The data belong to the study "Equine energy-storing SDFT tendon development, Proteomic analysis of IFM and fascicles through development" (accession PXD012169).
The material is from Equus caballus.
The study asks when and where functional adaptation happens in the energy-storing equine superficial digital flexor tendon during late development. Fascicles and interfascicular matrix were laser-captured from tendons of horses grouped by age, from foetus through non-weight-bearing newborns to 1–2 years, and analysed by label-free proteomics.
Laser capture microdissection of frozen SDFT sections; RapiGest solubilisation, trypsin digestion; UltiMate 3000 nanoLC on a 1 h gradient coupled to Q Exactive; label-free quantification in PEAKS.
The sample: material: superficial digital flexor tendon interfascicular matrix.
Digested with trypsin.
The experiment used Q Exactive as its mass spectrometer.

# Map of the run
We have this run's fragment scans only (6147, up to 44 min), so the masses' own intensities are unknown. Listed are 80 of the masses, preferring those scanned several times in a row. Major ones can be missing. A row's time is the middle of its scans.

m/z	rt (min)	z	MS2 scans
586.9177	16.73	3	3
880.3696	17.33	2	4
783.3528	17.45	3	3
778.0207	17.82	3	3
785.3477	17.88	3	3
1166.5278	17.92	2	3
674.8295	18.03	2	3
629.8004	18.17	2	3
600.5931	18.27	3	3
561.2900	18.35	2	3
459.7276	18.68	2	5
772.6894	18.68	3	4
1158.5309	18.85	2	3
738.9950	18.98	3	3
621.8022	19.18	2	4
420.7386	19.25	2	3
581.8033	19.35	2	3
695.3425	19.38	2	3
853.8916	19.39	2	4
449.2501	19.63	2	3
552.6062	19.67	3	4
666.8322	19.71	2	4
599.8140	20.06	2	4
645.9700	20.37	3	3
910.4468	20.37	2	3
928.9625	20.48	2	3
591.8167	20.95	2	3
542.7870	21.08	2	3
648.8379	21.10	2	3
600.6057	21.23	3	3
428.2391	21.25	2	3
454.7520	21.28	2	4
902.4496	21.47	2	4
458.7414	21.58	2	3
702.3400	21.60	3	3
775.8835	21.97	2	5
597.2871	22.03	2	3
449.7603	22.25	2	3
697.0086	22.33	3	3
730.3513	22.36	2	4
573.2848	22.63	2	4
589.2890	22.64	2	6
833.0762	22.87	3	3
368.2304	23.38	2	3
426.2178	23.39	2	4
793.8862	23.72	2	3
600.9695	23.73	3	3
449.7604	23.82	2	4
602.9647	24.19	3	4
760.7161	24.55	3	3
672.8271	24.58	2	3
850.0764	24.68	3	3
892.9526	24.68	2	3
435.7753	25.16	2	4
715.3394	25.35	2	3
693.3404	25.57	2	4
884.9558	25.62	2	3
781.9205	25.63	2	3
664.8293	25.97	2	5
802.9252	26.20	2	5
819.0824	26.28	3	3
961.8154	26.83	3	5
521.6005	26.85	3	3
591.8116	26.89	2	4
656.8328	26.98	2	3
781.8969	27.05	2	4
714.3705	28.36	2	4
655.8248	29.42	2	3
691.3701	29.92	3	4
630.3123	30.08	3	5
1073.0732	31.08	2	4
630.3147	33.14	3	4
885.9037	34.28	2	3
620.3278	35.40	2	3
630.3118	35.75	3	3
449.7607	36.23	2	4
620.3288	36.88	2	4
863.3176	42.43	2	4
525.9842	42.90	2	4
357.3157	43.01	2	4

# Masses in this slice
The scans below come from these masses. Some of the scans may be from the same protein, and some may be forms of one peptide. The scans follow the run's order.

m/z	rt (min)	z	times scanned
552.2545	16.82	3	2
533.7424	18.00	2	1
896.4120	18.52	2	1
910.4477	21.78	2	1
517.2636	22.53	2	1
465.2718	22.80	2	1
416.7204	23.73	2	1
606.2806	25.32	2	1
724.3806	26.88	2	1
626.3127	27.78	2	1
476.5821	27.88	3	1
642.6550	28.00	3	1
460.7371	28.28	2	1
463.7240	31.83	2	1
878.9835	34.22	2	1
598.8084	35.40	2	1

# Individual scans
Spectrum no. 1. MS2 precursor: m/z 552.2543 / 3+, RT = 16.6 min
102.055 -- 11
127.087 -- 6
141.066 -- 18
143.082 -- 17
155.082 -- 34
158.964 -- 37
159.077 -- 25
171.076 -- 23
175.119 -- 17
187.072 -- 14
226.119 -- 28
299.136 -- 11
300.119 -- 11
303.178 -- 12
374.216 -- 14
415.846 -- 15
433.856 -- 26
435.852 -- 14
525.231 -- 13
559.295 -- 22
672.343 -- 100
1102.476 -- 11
Possible sequences: {"GEP(ox)GAPGENGTP(ox)GQAGAR": "unlikely", "GEPGAP(ox)GENGTP(ox)GQAGAR": "unlikely"}
Explained peaks, taking the likeliest candidate: 102.055 = Imm-E; 127.087 = int(PG-CO); 143.082 = int(P(ox)G-CO); 155.082 = int(PG); 159.077 = a2; 171.076 = int(P(ox)G); 175.119 = y1; 187.072 = b2; 226.119 = int(GAP); 299.136 = int(P(ox)GQ); 300.119 = b3; 303.178 = y3; 374.216 = y4; 525.231 = b6; 559.295 = y6; 672.343 = y7

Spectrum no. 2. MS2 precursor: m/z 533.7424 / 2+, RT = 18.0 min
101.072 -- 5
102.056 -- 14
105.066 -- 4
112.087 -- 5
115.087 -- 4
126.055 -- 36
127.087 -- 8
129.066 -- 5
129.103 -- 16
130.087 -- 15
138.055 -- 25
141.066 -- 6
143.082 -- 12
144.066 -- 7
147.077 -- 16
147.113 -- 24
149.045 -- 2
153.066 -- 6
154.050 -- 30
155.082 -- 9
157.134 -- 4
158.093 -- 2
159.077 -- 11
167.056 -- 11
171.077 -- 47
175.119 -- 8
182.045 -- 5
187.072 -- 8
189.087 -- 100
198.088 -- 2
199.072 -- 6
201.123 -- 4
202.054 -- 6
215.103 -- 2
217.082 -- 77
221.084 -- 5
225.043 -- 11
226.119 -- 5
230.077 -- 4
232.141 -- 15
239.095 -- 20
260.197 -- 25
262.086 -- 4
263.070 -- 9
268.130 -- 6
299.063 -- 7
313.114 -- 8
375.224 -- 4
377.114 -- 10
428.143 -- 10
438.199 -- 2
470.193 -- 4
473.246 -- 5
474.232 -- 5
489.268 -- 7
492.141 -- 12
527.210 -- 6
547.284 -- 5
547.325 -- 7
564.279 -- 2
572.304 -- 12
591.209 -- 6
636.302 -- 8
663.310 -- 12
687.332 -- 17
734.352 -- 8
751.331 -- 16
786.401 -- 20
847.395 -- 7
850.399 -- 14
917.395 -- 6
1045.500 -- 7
Possible sequences: {"SEVDM(ox)NDIK": "confident"}
Explained peaks: 102.056 = Imm-E; 129.103 = y1-H2O; 130.087 = y1-NH3; 147.113 = y1; 189.087 = a2; 199.072 = b2-H2O; 217.082 = b2; 260.197 = y2; 375.224 = y3; 377.114 = int(DM(ox)N); 489.268 = y4; 492.141 = int(DM(ox)ND); 572.304 = y5-CH4SO; 636.302 = y5; 687.332 = y6-CH4SO; 751.331 = y6; 786.401 = y7-CH4SO; 850.399 = y7

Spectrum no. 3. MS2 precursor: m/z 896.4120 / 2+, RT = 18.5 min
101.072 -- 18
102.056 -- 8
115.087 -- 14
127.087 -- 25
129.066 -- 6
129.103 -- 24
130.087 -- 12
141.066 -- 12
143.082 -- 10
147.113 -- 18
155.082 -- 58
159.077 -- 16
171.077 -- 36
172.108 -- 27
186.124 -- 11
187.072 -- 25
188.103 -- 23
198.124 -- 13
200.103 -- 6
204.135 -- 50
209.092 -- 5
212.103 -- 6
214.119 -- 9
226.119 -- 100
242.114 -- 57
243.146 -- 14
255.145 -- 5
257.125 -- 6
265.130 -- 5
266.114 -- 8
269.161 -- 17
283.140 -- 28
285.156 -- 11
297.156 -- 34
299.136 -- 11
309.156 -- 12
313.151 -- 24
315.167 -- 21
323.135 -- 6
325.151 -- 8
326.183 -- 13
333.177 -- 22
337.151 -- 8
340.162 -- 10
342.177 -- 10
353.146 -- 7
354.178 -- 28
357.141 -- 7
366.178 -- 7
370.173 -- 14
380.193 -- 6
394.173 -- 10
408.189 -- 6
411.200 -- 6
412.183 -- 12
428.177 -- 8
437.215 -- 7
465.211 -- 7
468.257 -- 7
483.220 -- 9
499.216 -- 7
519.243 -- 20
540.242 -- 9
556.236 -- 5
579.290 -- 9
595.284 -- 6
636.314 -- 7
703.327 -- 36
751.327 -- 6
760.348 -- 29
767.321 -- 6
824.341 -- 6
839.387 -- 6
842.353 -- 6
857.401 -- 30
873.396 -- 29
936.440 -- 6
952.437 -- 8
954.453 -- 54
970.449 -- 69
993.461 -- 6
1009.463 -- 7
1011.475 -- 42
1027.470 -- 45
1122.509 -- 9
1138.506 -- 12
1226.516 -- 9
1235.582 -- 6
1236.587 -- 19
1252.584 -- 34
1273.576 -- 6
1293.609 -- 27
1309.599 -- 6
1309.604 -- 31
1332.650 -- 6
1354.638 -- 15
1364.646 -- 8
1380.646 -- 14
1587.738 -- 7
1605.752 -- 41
Possible sequences: {"GEPGAAGPQGPP(ox)GPSGEEGK": "possible", "GEPGAAGPQGP(ox)PGPSGEEGK": "unlikely", "GEPGAAGP(ox)QGPPGPSGEEGK": "unlikely"}
Explained peaks, taking the likeliest candidate: 101.072 = Imm-Q; 102.056 = Imm-E; 129.103 = y1-H2O; 130.087 = y1-NH3; 147.113 = y1; 159.077 = a2; 186.124 = y2-H2O; 187.072 = b2; 200.103 = int(GAA); 204.135 = y2; 226.119 = int(PGA); 242.114 = int(GPS); 257.125 = int(GAAG); 266.114 = b3-H2O; 283.140 = int(GPQ); 297.156 = int(PGAA); 299.136 = int(GPSG); 315.167 = y3-H2O; 323.135 = b4-H2O; 325.151 = int(GPP(ox)G); 333.177 = y3; 340.162 = int(GPQG); 354.178 = int(AGPQ); 380.193 = int(PQGP); 394.173 = b5-H2O; 412.183 = b5; 465.211 = b6-H2O; 483.220 = b6; 519.243 = y5; 540.242 = b7; 703.327 = y7; 760.348 = y8; 873.396 = y9; 952.437 = y10-H2O; 970.449 = y10; 1009.463 = y11-H2O; 1027.470 = y11; 1138.506 = y12-NH3; 1252.584 = y13; 1273.576 = b15; 1309.604 = y14; 1380.646 = y15; 1587.738 = y18-H2O; 1605.752 = y18

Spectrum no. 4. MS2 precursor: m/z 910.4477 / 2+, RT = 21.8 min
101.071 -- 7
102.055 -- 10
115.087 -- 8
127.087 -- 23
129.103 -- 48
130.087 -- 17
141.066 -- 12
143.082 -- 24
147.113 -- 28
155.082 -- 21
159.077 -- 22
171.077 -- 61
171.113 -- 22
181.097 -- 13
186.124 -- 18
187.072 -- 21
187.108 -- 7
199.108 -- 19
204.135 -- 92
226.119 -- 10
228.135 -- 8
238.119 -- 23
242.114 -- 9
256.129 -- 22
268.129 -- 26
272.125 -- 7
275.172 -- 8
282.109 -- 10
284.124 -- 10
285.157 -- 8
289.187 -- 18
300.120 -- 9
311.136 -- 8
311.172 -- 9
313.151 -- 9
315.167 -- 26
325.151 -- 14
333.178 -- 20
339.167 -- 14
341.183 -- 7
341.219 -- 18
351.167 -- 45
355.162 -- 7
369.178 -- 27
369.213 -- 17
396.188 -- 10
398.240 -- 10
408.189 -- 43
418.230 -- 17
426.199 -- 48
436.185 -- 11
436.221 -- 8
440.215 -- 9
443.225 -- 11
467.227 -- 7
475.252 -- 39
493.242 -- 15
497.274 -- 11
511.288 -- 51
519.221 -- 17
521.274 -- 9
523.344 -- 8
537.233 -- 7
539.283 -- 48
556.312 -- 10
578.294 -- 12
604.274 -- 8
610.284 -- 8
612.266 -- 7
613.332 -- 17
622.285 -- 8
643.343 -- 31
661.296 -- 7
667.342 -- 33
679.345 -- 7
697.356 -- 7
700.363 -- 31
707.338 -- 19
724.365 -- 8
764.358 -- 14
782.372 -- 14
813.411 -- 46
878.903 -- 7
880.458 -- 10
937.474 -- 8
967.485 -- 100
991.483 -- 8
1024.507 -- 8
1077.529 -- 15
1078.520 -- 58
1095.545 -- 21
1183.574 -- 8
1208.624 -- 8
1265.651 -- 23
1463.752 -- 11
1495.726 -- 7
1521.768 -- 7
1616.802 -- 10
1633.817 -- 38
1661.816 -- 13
Possible sequences: {"TGPP(ox)GP(ox)SGISGPP(ox)GPP(ox)GAAGK": "likely"}
Explained peaks: 129.103 = y1-H2O; 130.087 = y1-NH3; 141.066 = b2-H2O; 147.113 = y1; 159.077 = b2; 186.124 = y2-H2O; 187.108 = y2-NH3; 204.135 = y2; 228.135 = a3; 238.119 = b3-H2O; 242.114 = int(SGP); 256.129 = b3; 268.129 = int(GPP(ox)); 275.172 = y3; 284.124 = int(P(ox)GP(ox)); 313.151 = int(P(ox)GAA); 315.167 = int(GISG); 325.151 = int(GPP(ox)G); 339.167 = int(PP(ox)GA); 341.183 = a4; 351.167 = b4-H2O; 355.162 = int(SGPP(ox)); 369.178 = b4; 408.189 = b5-H2O; 426.199 = b5; 467.227 = int(PP(ox)GAAG); 613.332 = y7; 880.458 = y10; 937.474 = y11; 1024.507 = y12; 1661.816 = y19

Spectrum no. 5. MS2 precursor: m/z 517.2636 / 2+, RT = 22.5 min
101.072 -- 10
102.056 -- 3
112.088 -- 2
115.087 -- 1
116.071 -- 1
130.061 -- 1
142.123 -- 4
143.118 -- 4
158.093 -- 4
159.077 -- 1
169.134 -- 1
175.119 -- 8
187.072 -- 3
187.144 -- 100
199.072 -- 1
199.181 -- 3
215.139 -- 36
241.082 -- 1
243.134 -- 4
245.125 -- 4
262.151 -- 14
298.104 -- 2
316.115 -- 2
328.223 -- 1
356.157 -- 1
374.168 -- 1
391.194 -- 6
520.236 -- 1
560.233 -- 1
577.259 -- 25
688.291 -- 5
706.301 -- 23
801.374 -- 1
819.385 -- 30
Possible sequences: {"TLLEGEESR": "confident"}
Explained peaks: 102.056 = Imm-E; 112.088 = Imm-R-NH3; 158.093 = y1-NH3; 159.077 = int(EG-CO); 175.119 = y1; 187.072 = int(EG); 187.144 = a2; 215.139 = b2; 243.134 = int(LE); 245.125 = y2-NH3; 262.151 = y2; 298.104 = int(EGE-H2O); 316.115 = int(EGE); 328.223 = b3; 374.168 = y3-NH3; 391.194 = y3; 520.236 = y4; 560.233 = y5-NH3; 577.259 = y5; 688.291 = y6-H2O; 706.301 = y6; 801.374 = y7-H2O; 819.385 = y7

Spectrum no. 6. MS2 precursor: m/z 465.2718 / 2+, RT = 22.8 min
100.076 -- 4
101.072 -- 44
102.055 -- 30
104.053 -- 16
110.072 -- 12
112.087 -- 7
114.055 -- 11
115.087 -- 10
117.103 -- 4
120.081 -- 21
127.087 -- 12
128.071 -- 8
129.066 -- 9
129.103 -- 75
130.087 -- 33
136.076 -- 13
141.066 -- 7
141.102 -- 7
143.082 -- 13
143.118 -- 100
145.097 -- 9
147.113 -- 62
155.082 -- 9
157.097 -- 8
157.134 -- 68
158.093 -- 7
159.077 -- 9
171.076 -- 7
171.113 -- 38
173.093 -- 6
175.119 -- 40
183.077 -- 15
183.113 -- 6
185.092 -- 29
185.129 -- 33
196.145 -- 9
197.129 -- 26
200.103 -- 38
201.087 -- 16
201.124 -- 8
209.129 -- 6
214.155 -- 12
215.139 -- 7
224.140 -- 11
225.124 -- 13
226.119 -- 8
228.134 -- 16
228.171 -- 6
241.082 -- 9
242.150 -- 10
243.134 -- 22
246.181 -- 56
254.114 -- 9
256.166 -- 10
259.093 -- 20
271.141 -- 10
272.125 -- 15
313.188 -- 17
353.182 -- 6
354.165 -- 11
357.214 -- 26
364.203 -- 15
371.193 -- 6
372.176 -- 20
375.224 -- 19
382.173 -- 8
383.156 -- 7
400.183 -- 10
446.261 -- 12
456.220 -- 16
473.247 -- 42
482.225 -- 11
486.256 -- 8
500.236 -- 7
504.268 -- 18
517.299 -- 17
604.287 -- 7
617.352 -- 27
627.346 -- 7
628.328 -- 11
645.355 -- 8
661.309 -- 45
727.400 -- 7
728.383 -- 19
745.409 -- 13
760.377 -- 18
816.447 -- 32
Possible sequences: {"IAQLEEVK": "confident"}
Explained peaks: 101.072 = Imm-Q; 102.055 = Imm-E; 129.103 = y1-H2O; 130.087 = y1-NH3; 147.113 = y1; 157.134 = a2; 185.129 = b2; 228.171 = y2-H2O; 246.181 = y2; 313.188 = b3; 353.182 = int(QLE-H2O); 354.165 = int(LEE-H2O); 357.214 = y3-H2O; 364.203 = y6-H2O++; 371.193 = int(QLE); 372.176 = int(LEE); 375.224 = y3; 486.256 = y4-H2O; 500.236 = int(QLEE); 504.268 = y4; 617.352 = y5; 727.400 = y6-H2O; 728.383 = y6-NH3; 745.409 = y6; 816.447 = y7

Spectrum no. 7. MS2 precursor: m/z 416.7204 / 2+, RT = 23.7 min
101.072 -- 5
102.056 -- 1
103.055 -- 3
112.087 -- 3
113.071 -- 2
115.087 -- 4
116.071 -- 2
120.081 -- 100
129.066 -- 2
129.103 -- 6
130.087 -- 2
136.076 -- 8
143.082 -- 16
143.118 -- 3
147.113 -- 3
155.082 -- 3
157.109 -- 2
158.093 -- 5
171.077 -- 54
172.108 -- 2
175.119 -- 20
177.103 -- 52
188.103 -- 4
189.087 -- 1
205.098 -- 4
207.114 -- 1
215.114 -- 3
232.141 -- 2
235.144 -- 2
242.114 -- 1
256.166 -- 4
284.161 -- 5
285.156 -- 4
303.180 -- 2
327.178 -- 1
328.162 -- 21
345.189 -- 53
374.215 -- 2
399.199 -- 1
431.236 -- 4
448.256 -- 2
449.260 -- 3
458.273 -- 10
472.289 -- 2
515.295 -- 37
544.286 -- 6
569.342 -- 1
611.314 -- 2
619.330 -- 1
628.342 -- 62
Possible sequences: {"GFP(ox)GIP(ox)GR": "probable"}
Explained peaks: 112.087 = Imm-R-NH3; 120.081 = Imm-F; 143.082 = int(P(ox)G-CO); 157.109 = y1-H2O; 158.093 = y1-NH3; 171.077 = int(P(ox)G); 175.119 = y1; 177.103 = a2; 205.098 = b2; 215.114 = y2-NH3; 232.141 = y2; 284.161 = int(P(ox)GI); 327.178 = y3-H2O; 328.162 = y3-NH3; 345.189 = y3; 458.273 = y4; 515.295 = y5; 611.314 = y6-NH3; 628.342 = y6

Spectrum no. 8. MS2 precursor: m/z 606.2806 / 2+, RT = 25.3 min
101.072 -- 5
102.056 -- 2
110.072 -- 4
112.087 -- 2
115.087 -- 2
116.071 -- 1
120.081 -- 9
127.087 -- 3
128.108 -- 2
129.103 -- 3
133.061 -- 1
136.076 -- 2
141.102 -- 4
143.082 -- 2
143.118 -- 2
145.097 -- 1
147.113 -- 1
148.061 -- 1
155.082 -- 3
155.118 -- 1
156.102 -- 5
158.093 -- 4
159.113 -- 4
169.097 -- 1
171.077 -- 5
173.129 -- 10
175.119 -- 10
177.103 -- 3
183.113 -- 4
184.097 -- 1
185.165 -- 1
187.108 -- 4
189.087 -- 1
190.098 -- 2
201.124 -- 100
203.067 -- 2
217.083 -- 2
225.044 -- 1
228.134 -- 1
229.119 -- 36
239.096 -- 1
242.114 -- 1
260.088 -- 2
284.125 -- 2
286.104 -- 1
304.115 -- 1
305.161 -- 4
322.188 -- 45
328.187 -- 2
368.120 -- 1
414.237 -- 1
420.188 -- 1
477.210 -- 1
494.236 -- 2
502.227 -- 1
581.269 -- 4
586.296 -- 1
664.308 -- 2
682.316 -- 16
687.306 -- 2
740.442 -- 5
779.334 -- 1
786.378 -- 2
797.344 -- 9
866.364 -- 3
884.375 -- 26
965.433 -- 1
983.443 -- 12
Possible sequences: {"DIVSDTSGDFR": "confident"}
Explained peaks: 112.087 = Imm-R-NH3; 120.081 = Imm-F; 158.093 = y1-NH3; 159.113 = int(VS-CO); 169.097 = int(VS-H2O); 171.077 = int(TS-H2O); 175.119 = y1; 187.108 = int(VS); 189.087 = int(TS); 201.124 = a2; 203.067 = int(SD); 217.083 = int(DT); 229.119 = b2; 260.088 = int(SGD); 286.104 = int(SDT-H2O); 304.115 = int(SDT); 305.161 = y2-NH3; 322.188 = y2; 328.187 = b3; 420.188 = y3-NH3; 477.210 = y4-NH3; 494.236 = y4; 581.269 = y5; 664.308 = y6-H2O; 682.316 = y6; 779.334 = y7-H2O; 797.344 = y7; 866.364 = y8-H2O; 884.375 = y8; 965.433 = y9-H2O; 983.443 = y9

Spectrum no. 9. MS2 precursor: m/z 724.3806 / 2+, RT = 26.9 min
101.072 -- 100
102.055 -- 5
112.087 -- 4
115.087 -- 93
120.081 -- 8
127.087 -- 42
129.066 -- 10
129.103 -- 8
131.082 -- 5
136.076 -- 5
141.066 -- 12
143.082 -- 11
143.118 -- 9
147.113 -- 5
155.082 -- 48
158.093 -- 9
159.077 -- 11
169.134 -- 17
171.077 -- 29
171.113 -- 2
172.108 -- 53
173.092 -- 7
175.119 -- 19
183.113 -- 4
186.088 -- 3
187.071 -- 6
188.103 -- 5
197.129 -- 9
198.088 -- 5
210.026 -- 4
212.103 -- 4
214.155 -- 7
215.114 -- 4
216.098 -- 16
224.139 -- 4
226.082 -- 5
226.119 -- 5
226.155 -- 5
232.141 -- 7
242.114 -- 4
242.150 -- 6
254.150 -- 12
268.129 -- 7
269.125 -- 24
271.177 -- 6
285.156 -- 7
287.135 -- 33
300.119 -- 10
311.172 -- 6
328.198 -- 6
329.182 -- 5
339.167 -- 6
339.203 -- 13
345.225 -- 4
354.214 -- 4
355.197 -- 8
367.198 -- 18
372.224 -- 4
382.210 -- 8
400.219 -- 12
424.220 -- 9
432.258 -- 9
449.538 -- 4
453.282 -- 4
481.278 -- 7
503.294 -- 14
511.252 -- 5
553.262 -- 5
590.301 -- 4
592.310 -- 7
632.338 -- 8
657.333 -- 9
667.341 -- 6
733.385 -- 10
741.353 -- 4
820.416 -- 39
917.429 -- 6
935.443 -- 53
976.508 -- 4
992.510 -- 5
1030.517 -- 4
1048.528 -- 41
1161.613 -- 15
Possible sequences: {"ASQLLDSTEASLGR": "probable"}
Explained peaks: 101.072 = Imm-Q; 102.055 = Imm-E; 112.087 = Imm-R-NH3; 131.082 = a2; 141.066 = b2-H2O; 158.093 = y1-NH3; 159.077 = b2; 175.119 = y1; 215.114 = y2-NH3; 232.141 = y2; 269.125 = b3-H2O; 287.135 = b3; 311.172 = int(SQL-H2O); 328.198 = y3-NH3; 329.182 = int(SQL); 345.225 = y3; 367.198 = y7++; 372.224 = a4; 382.210 = b4-H2O; 400.219 = b4; 432.258 = y4; 503.294 = y5; 632.338 = y6; 733.385 = y7; 820.416 = y8; 917.429 = y9-H2O; 935.443 = y9; 1030.517 = y10-H2O; 1048.528 = y10; 1161.613 = y11

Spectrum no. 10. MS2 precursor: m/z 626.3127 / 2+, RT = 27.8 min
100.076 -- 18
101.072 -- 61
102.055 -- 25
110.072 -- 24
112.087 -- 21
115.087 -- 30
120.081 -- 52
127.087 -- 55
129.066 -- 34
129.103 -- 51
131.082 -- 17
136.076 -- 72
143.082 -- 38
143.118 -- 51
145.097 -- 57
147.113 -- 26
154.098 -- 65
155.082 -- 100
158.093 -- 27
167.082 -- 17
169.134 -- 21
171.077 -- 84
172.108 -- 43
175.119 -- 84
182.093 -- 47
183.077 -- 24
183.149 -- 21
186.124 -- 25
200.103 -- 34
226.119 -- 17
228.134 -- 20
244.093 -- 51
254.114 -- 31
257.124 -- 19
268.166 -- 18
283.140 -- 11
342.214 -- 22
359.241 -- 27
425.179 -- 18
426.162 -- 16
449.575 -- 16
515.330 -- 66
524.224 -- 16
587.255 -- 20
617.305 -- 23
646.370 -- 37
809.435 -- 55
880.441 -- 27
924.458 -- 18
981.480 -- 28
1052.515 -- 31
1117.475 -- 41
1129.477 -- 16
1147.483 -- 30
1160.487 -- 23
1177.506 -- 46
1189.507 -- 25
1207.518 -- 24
Possible sequences: {"QAAGDYMGVALR": "confident"}
Explained peaks: 101.072 = a1; 112.087 = Imm-R-NH3; 136.076 = Imm-Y; 158.093 = y1-NH3; 172.108 = a2; 175.119 = y1; 182.093 = b2-H2O; 183.077 = b2-NH3; 200.103 = b2; 228.134 = int(GVA); 244.093 = int(AGD); 254.114 = b3-NH3; 342.214 = y3-NH3; 359.241 = y3; 425.179 = b5-H2O; 426.162 = b5-NH3; 515.330 = y5; 617.305 = precursor-H2O++; 646.370 = y6; 809.435 = y7; 924.458 = y8; 981.480 = y9; 1052.515 = y10

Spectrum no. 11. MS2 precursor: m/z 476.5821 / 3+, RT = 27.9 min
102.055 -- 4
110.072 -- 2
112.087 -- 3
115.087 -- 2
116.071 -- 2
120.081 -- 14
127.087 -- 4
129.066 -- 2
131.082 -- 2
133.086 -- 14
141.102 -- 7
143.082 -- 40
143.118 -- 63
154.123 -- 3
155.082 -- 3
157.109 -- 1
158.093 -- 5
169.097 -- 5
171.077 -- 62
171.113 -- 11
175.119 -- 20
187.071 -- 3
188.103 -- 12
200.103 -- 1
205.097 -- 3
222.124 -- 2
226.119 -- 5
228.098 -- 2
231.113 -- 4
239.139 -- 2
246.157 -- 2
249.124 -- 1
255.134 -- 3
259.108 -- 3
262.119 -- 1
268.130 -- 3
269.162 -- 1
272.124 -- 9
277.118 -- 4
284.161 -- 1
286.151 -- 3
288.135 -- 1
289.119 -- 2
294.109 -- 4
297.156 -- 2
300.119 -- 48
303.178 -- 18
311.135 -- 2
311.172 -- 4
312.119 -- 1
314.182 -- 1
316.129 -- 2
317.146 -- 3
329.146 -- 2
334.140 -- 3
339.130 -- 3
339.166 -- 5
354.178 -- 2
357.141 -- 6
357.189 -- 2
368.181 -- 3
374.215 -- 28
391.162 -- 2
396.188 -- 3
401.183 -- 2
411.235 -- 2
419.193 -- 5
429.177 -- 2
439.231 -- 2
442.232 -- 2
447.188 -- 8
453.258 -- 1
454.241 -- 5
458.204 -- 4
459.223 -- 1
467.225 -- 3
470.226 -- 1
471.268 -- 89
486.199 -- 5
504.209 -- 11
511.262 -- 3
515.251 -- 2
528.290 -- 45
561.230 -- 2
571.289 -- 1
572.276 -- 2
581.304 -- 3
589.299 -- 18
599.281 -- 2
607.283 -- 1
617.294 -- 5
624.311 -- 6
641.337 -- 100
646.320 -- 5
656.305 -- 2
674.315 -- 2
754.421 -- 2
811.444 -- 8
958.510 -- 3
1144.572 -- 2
Possible sequences: {"GLP(ox)GEFGLP(ox)GPAGAR": "probable"}
Explained peaks: 102.055 = Imm-E; 112.087 = Imm-R-NH3; 120.081 = Imm-F; 127.087 = int(GP-CO); 129.066 = int(AG); 141.102 = int(PA-CO); 143.082 = int(P(ox)G-CO); 143.118 = a2; 155.082 = int(GP); 157.109 = y1-H2O; 158.093 = y1-NH3; 169.097 = int(PA); 171.077 = int(P(ox)G); 171.113 = b2; 175.119 = y1; 187.071 = int(GE); 200.103 = int(AGA); 205.097 = int(FG); 226.119 = int(GPA); 246.157 = y2; 249.124 = int(EF-CO); 259.108 = int(EF-H2O); 268.130 = int(P(ox)GP); 277.118 = int(EF); 284.161 = b3; 286.151 = y3-NH3; 297.156 = int(PAGA); 300.119 = int(P(ox)GE); 303.178 = y3; 316.129 = int(GEF-H2O); 334.140 = int(GEF); 339.166 = int(P(ox)GPA); 357.189 = y4-NH3; 374.215 = y4; 391.162 = int(GEFG); 396.188 = int(P(ox)GPAG); 442.232 = a5; 447.188 = int(P(ox)GEF); 454.241 = y5-NH3; 467.225 = int(P(ox)GPAGA); 470.226 = b5; 471.268 = y5; 504.209 = int(P(ox)GEFG); 511.262 = y6-NH3; 528.290 = y6; 589.299 = a6; 599.281 = b6-H2O; 617.294 = b6; 624.311 = y7-NH3; 641.337 = y7; 646.320 = a7; 656.305 = b7-H2O; 674.315 = b7; 754.421 = y8; 811.444 = y9; 958.510 = y10; 1144.572 = y12

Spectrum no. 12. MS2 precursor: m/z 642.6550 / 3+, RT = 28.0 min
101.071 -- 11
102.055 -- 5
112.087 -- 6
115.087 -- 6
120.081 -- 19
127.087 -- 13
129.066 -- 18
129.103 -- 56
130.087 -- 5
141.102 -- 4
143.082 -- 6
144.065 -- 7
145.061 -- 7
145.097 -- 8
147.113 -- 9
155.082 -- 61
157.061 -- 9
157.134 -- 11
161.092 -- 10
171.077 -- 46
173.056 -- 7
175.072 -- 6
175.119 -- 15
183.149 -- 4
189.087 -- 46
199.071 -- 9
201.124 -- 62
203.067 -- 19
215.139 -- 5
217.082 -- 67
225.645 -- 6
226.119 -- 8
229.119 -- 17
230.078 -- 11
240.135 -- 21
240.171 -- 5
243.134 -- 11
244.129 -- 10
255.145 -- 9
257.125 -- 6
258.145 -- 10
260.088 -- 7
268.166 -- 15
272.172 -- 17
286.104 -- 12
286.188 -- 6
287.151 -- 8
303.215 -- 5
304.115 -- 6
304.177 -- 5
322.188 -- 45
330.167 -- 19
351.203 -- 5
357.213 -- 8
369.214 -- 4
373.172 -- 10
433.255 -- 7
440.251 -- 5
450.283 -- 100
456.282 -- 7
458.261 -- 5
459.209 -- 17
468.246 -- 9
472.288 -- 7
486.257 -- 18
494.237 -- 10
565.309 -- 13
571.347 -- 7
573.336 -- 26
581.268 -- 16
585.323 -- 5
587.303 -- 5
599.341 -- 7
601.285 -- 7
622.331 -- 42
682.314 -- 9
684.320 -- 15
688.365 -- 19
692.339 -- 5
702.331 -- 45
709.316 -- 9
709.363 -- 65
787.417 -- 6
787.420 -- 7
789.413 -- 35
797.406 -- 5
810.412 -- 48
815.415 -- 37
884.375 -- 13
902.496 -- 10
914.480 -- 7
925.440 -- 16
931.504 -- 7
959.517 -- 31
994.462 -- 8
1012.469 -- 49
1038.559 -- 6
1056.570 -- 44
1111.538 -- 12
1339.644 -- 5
Possible sequences: {"TDLEKDIVSDTSGDFRK": "confident"}
Explained peaks: 102.055 = Imm-E; 112.087 = Imm-R-NH3; 120.081 = Imm-F; 129.103 = y1-H2O; 130.087 = y1-NH3; 145.061 = int(SG); 147.113 = y1; 173.056 = int(GD); 175.072 = int(SD-CO); 189.087 = a2; 199.071 = b2-H2O; 203.067 = int(SD); 215.139 = int(LE-CO); 217.082 = b2; 225.645 = y3++; 240.135 = int(EK-H2O); 243.134 = int(LE); 244.129 = int(KD); 258.145 = int(EK); 260.088 = int(SGD); 286.104 = int(SDT-H2O); 286.188 = y2-NH3; 303.215 = y2; 304.115 = int(SDT); 304.177 = int(FR); 330.167 = b3; 357.213 = int(KDI); 373.172 = int(EKD); 433.255 = y3-NH3; 450.283 = y3; 456.282 = int(KDIV); 459.209 = b4; 486.257 = int(DLEK); 565.309 = y4; 587.303 = b5; 622.331 = y5; 684.320 = b6-H2O; 692.339 = y6-NH3; 702.331 = b6; 709.363 = y6; 787.420 = a7; 797.406 = b7-H2O; 810.412 = y7; 815.415 = b7; 914.480 = b8; 925.440 = y8; 994.462 = y9-H2O; 1012.469 = y9; 1111.538 = y10; 1339.644 = y12
Further peaks fit a co-eluting peptide: DIPGLTDTTVPR, charge 2, m/z 642.84; its peaks: 175.119 = y1; 229.119 = b2; 272.172 = y2; 472.288 = y4; 573.336 = y5; 688.365 = y6; 789.413 = y7; 902.496 = y8; 959.517 = y9; 1056.570 = y10

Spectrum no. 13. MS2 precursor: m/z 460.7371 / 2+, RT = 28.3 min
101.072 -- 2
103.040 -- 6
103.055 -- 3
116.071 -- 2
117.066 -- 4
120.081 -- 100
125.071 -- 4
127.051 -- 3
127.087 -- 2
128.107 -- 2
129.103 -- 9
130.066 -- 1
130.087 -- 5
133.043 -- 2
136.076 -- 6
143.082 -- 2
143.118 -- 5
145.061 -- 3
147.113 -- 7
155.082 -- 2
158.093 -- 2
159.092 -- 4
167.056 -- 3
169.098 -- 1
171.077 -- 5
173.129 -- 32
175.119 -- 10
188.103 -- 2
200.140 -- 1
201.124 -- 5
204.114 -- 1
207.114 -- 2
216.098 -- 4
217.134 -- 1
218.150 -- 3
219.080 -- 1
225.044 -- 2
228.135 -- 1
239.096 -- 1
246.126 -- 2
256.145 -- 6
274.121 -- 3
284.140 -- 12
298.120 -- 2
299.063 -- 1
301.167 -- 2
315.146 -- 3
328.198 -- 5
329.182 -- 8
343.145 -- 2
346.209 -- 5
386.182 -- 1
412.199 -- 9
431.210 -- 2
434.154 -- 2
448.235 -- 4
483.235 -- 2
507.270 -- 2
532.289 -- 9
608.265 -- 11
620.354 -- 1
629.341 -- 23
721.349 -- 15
Possible sequences: {"GSFPWQAK": "probable"}
Explained peaks: 101.072 = Imm-Q; 117.066 = a2; 120.081 = Imm-F; 127.051 = b2-H2O; 129.103 = y1-H2O; 130.087 = y1-NH3; 145.061 = b2; 147.113 = y1; 159.092 = Imm-W; 200.140 = y2-H2O; 201.124 = y2-NH3; 218.150 = y2; 256.145 = int(PW-CO); 274.121 = b3-H2O; 284.140 = int(PW); 315.146 = int(WQ); 328.198 = y3-H2O; 329.182 = y3-NH3; 346.209 = y3; 386.182 = int(WQA); 412.199 = int(PWQ); 431.210 = int(FPW); 483.235 = int(PWQA); 532.289 = y4; 629.341 = y5

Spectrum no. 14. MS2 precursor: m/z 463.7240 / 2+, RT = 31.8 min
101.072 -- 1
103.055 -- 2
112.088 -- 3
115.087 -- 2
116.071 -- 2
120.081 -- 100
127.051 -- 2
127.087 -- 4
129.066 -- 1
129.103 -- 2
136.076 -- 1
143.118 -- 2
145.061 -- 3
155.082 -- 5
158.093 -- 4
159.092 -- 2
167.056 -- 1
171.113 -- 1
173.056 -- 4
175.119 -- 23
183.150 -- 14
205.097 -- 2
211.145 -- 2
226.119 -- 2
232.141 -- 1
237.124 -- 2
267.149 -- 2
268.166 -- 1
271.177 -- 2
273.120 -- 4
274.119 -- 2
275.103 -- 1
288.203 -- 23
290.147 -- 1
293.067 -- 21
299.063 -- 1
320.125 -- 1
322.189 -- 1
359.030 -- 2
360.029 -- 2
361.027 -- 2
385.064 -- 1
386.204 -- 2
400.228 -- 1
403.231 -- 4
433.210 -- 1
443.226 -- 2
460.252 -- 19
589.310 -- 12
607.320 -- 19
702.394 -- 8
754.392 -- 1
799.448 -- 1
Possible sequences: {"DGFFGLDR": "confident"}
Explained peaks: 112.088 = Imm-R-NH3; 120.081 = Imm-F; 143.118 = int(GL-CO); 145.061 = a2; 158.093 = y1-NH3; 171.113 = int(GL); 173.056 = b2; 175.119 = y1; 205.097 = int(GF); 273.120 = y2-NH3; 290.147 = y2; 320.125 = b3; 386.204 = y3-NH3; 403.231 = y3; 433.210 = int(FGLD); 443.226 = y4-NH3; 460.252 = y4; 589.310 = y5-H2O; 607.320 = y5; 754.392 = y6

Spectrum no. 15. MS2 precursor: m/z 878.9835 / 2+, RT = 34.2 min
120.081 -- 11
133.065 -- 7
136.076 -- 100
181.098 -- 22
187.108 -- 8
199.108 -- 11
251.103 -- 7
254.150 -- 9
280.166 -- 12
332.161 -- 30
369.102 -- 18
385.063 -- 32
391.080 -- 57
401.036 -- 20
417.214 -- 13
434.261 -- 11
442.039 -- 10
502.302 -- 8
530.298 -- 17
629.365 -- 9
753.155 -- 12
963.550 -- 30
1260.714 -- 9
Possible sequences: {"VSYFPTVPGVYIVSTK": "probable"}
Explained peaks: 120.081 = Imm-F; 136.076 = Imm-Y; 181.098 = int(PT-H2O); 187.108 = b2; 199.108 = int(PT); 251.103 = int(SY); 254.150 = int(VPG); 332.161 = b3-H2O; 417.214 = int(PGVY); 434.261 = y4; 530.298 = int(PGVYI); 629.365 = int(PGVYIV); 963.550 = y9; 1260.714 = y12

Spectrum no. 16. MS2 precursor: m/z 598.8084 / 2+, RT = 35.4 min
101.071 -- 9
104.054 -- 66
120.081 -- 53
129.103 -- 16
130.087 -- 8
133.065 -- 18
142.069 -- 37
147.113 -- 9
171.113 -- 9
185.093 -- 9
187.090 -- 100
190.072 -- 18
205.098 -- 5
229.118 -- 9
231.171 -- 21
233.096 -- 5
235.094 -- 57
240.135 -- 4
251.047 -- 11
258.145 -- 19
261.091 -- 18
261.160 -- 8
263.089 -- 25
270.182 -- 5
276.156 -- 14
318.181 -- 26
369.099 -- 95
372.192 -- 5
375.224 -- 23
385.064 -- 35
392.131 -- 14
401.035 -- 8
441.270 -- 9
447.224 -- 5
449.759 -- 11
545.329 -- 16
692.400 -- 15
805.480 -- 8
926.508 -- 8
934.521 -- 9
Possible sequences: {"MMELFGLVEK": "confident"}
Explained peaks: 104.054 = Imm-M; 120.081 = Imm-F; 129.103 = y1-H2O; 130.087 = y1-NH3; 147.113 = y1; 235.094 = a2; 258.145 = y2-H2O; 263.089 = b2; 270.182 = int(GLV); 276.156 = y2; 318.181 = int(LFG); 375.224 = y3; 392.131 = b3; 447.224 = int(ELFG); 545.329 = y5; 692.400 = y6; 805.480 = y7; 934.521 = y8

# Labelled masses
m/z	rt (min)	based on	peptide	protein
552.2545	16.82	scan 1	GEP(ox)GAPGENGTP(ox)GQAGAR (only a guess)	COL1A2, if the peptide is right
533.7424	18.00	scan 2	SEVDM(ox)NDIK	ANXA1
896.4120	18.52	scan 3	GEPGAAGPQGPP(ox)GPSGEEGK (uncertain)	COL1A2, if the peptide is right
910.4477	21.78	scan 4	TGPP(ox)GP(ox)SGISGPP(ox)GPP(ox)GAAGK (uncertain)	COL1A2, if the peptide is right
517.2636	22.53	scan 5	TLLEGEESR	KRT1 of Homo sapiens (or a close relative), a contaminant
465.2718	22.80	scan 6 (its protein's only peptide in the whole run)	IAQLEEVK	ATP5PB (rests on one peptide)
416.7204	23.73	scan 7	GFP(ox)GIP(ox)GR	COL18A1
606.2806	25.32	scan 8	DIVSDTSGDFR	ANXA2
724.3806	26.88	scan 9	ASQLLDSTEASLGR	LAMA5
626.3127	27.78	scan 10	QAAGDYMGVALR	LAMA5
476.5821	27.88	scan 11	GLP(ox)GEFGLP(ox)GPAGAR	COL1A2
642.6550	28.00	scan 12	TDLEKDIVSDTSGDFRK	ANXA2
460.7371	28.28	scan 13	GSFPWQAK	Haptoglobin (F6XWM5)
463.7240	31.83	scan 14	DGFFGLDR	LAMA5
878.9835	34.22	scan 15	VSYFPTVPGVYIVSTK	FLNB
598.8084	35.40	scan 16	MMELFGLVEK	COL14A1

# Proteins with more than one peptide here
- Scans 8 and 12: 2 peptides of Annexin (ANXA2, A0A9L0RJG1). These scans cover residues 209-225 of its 395 residues.
- Scans 9, 10 and 14: 3 peptides of Laminin subunit alpha-5 (LAMA5, F7BXV9). These scans cover residues 813-820, 2258-2271 and 2786-2797 of its 3754 residues.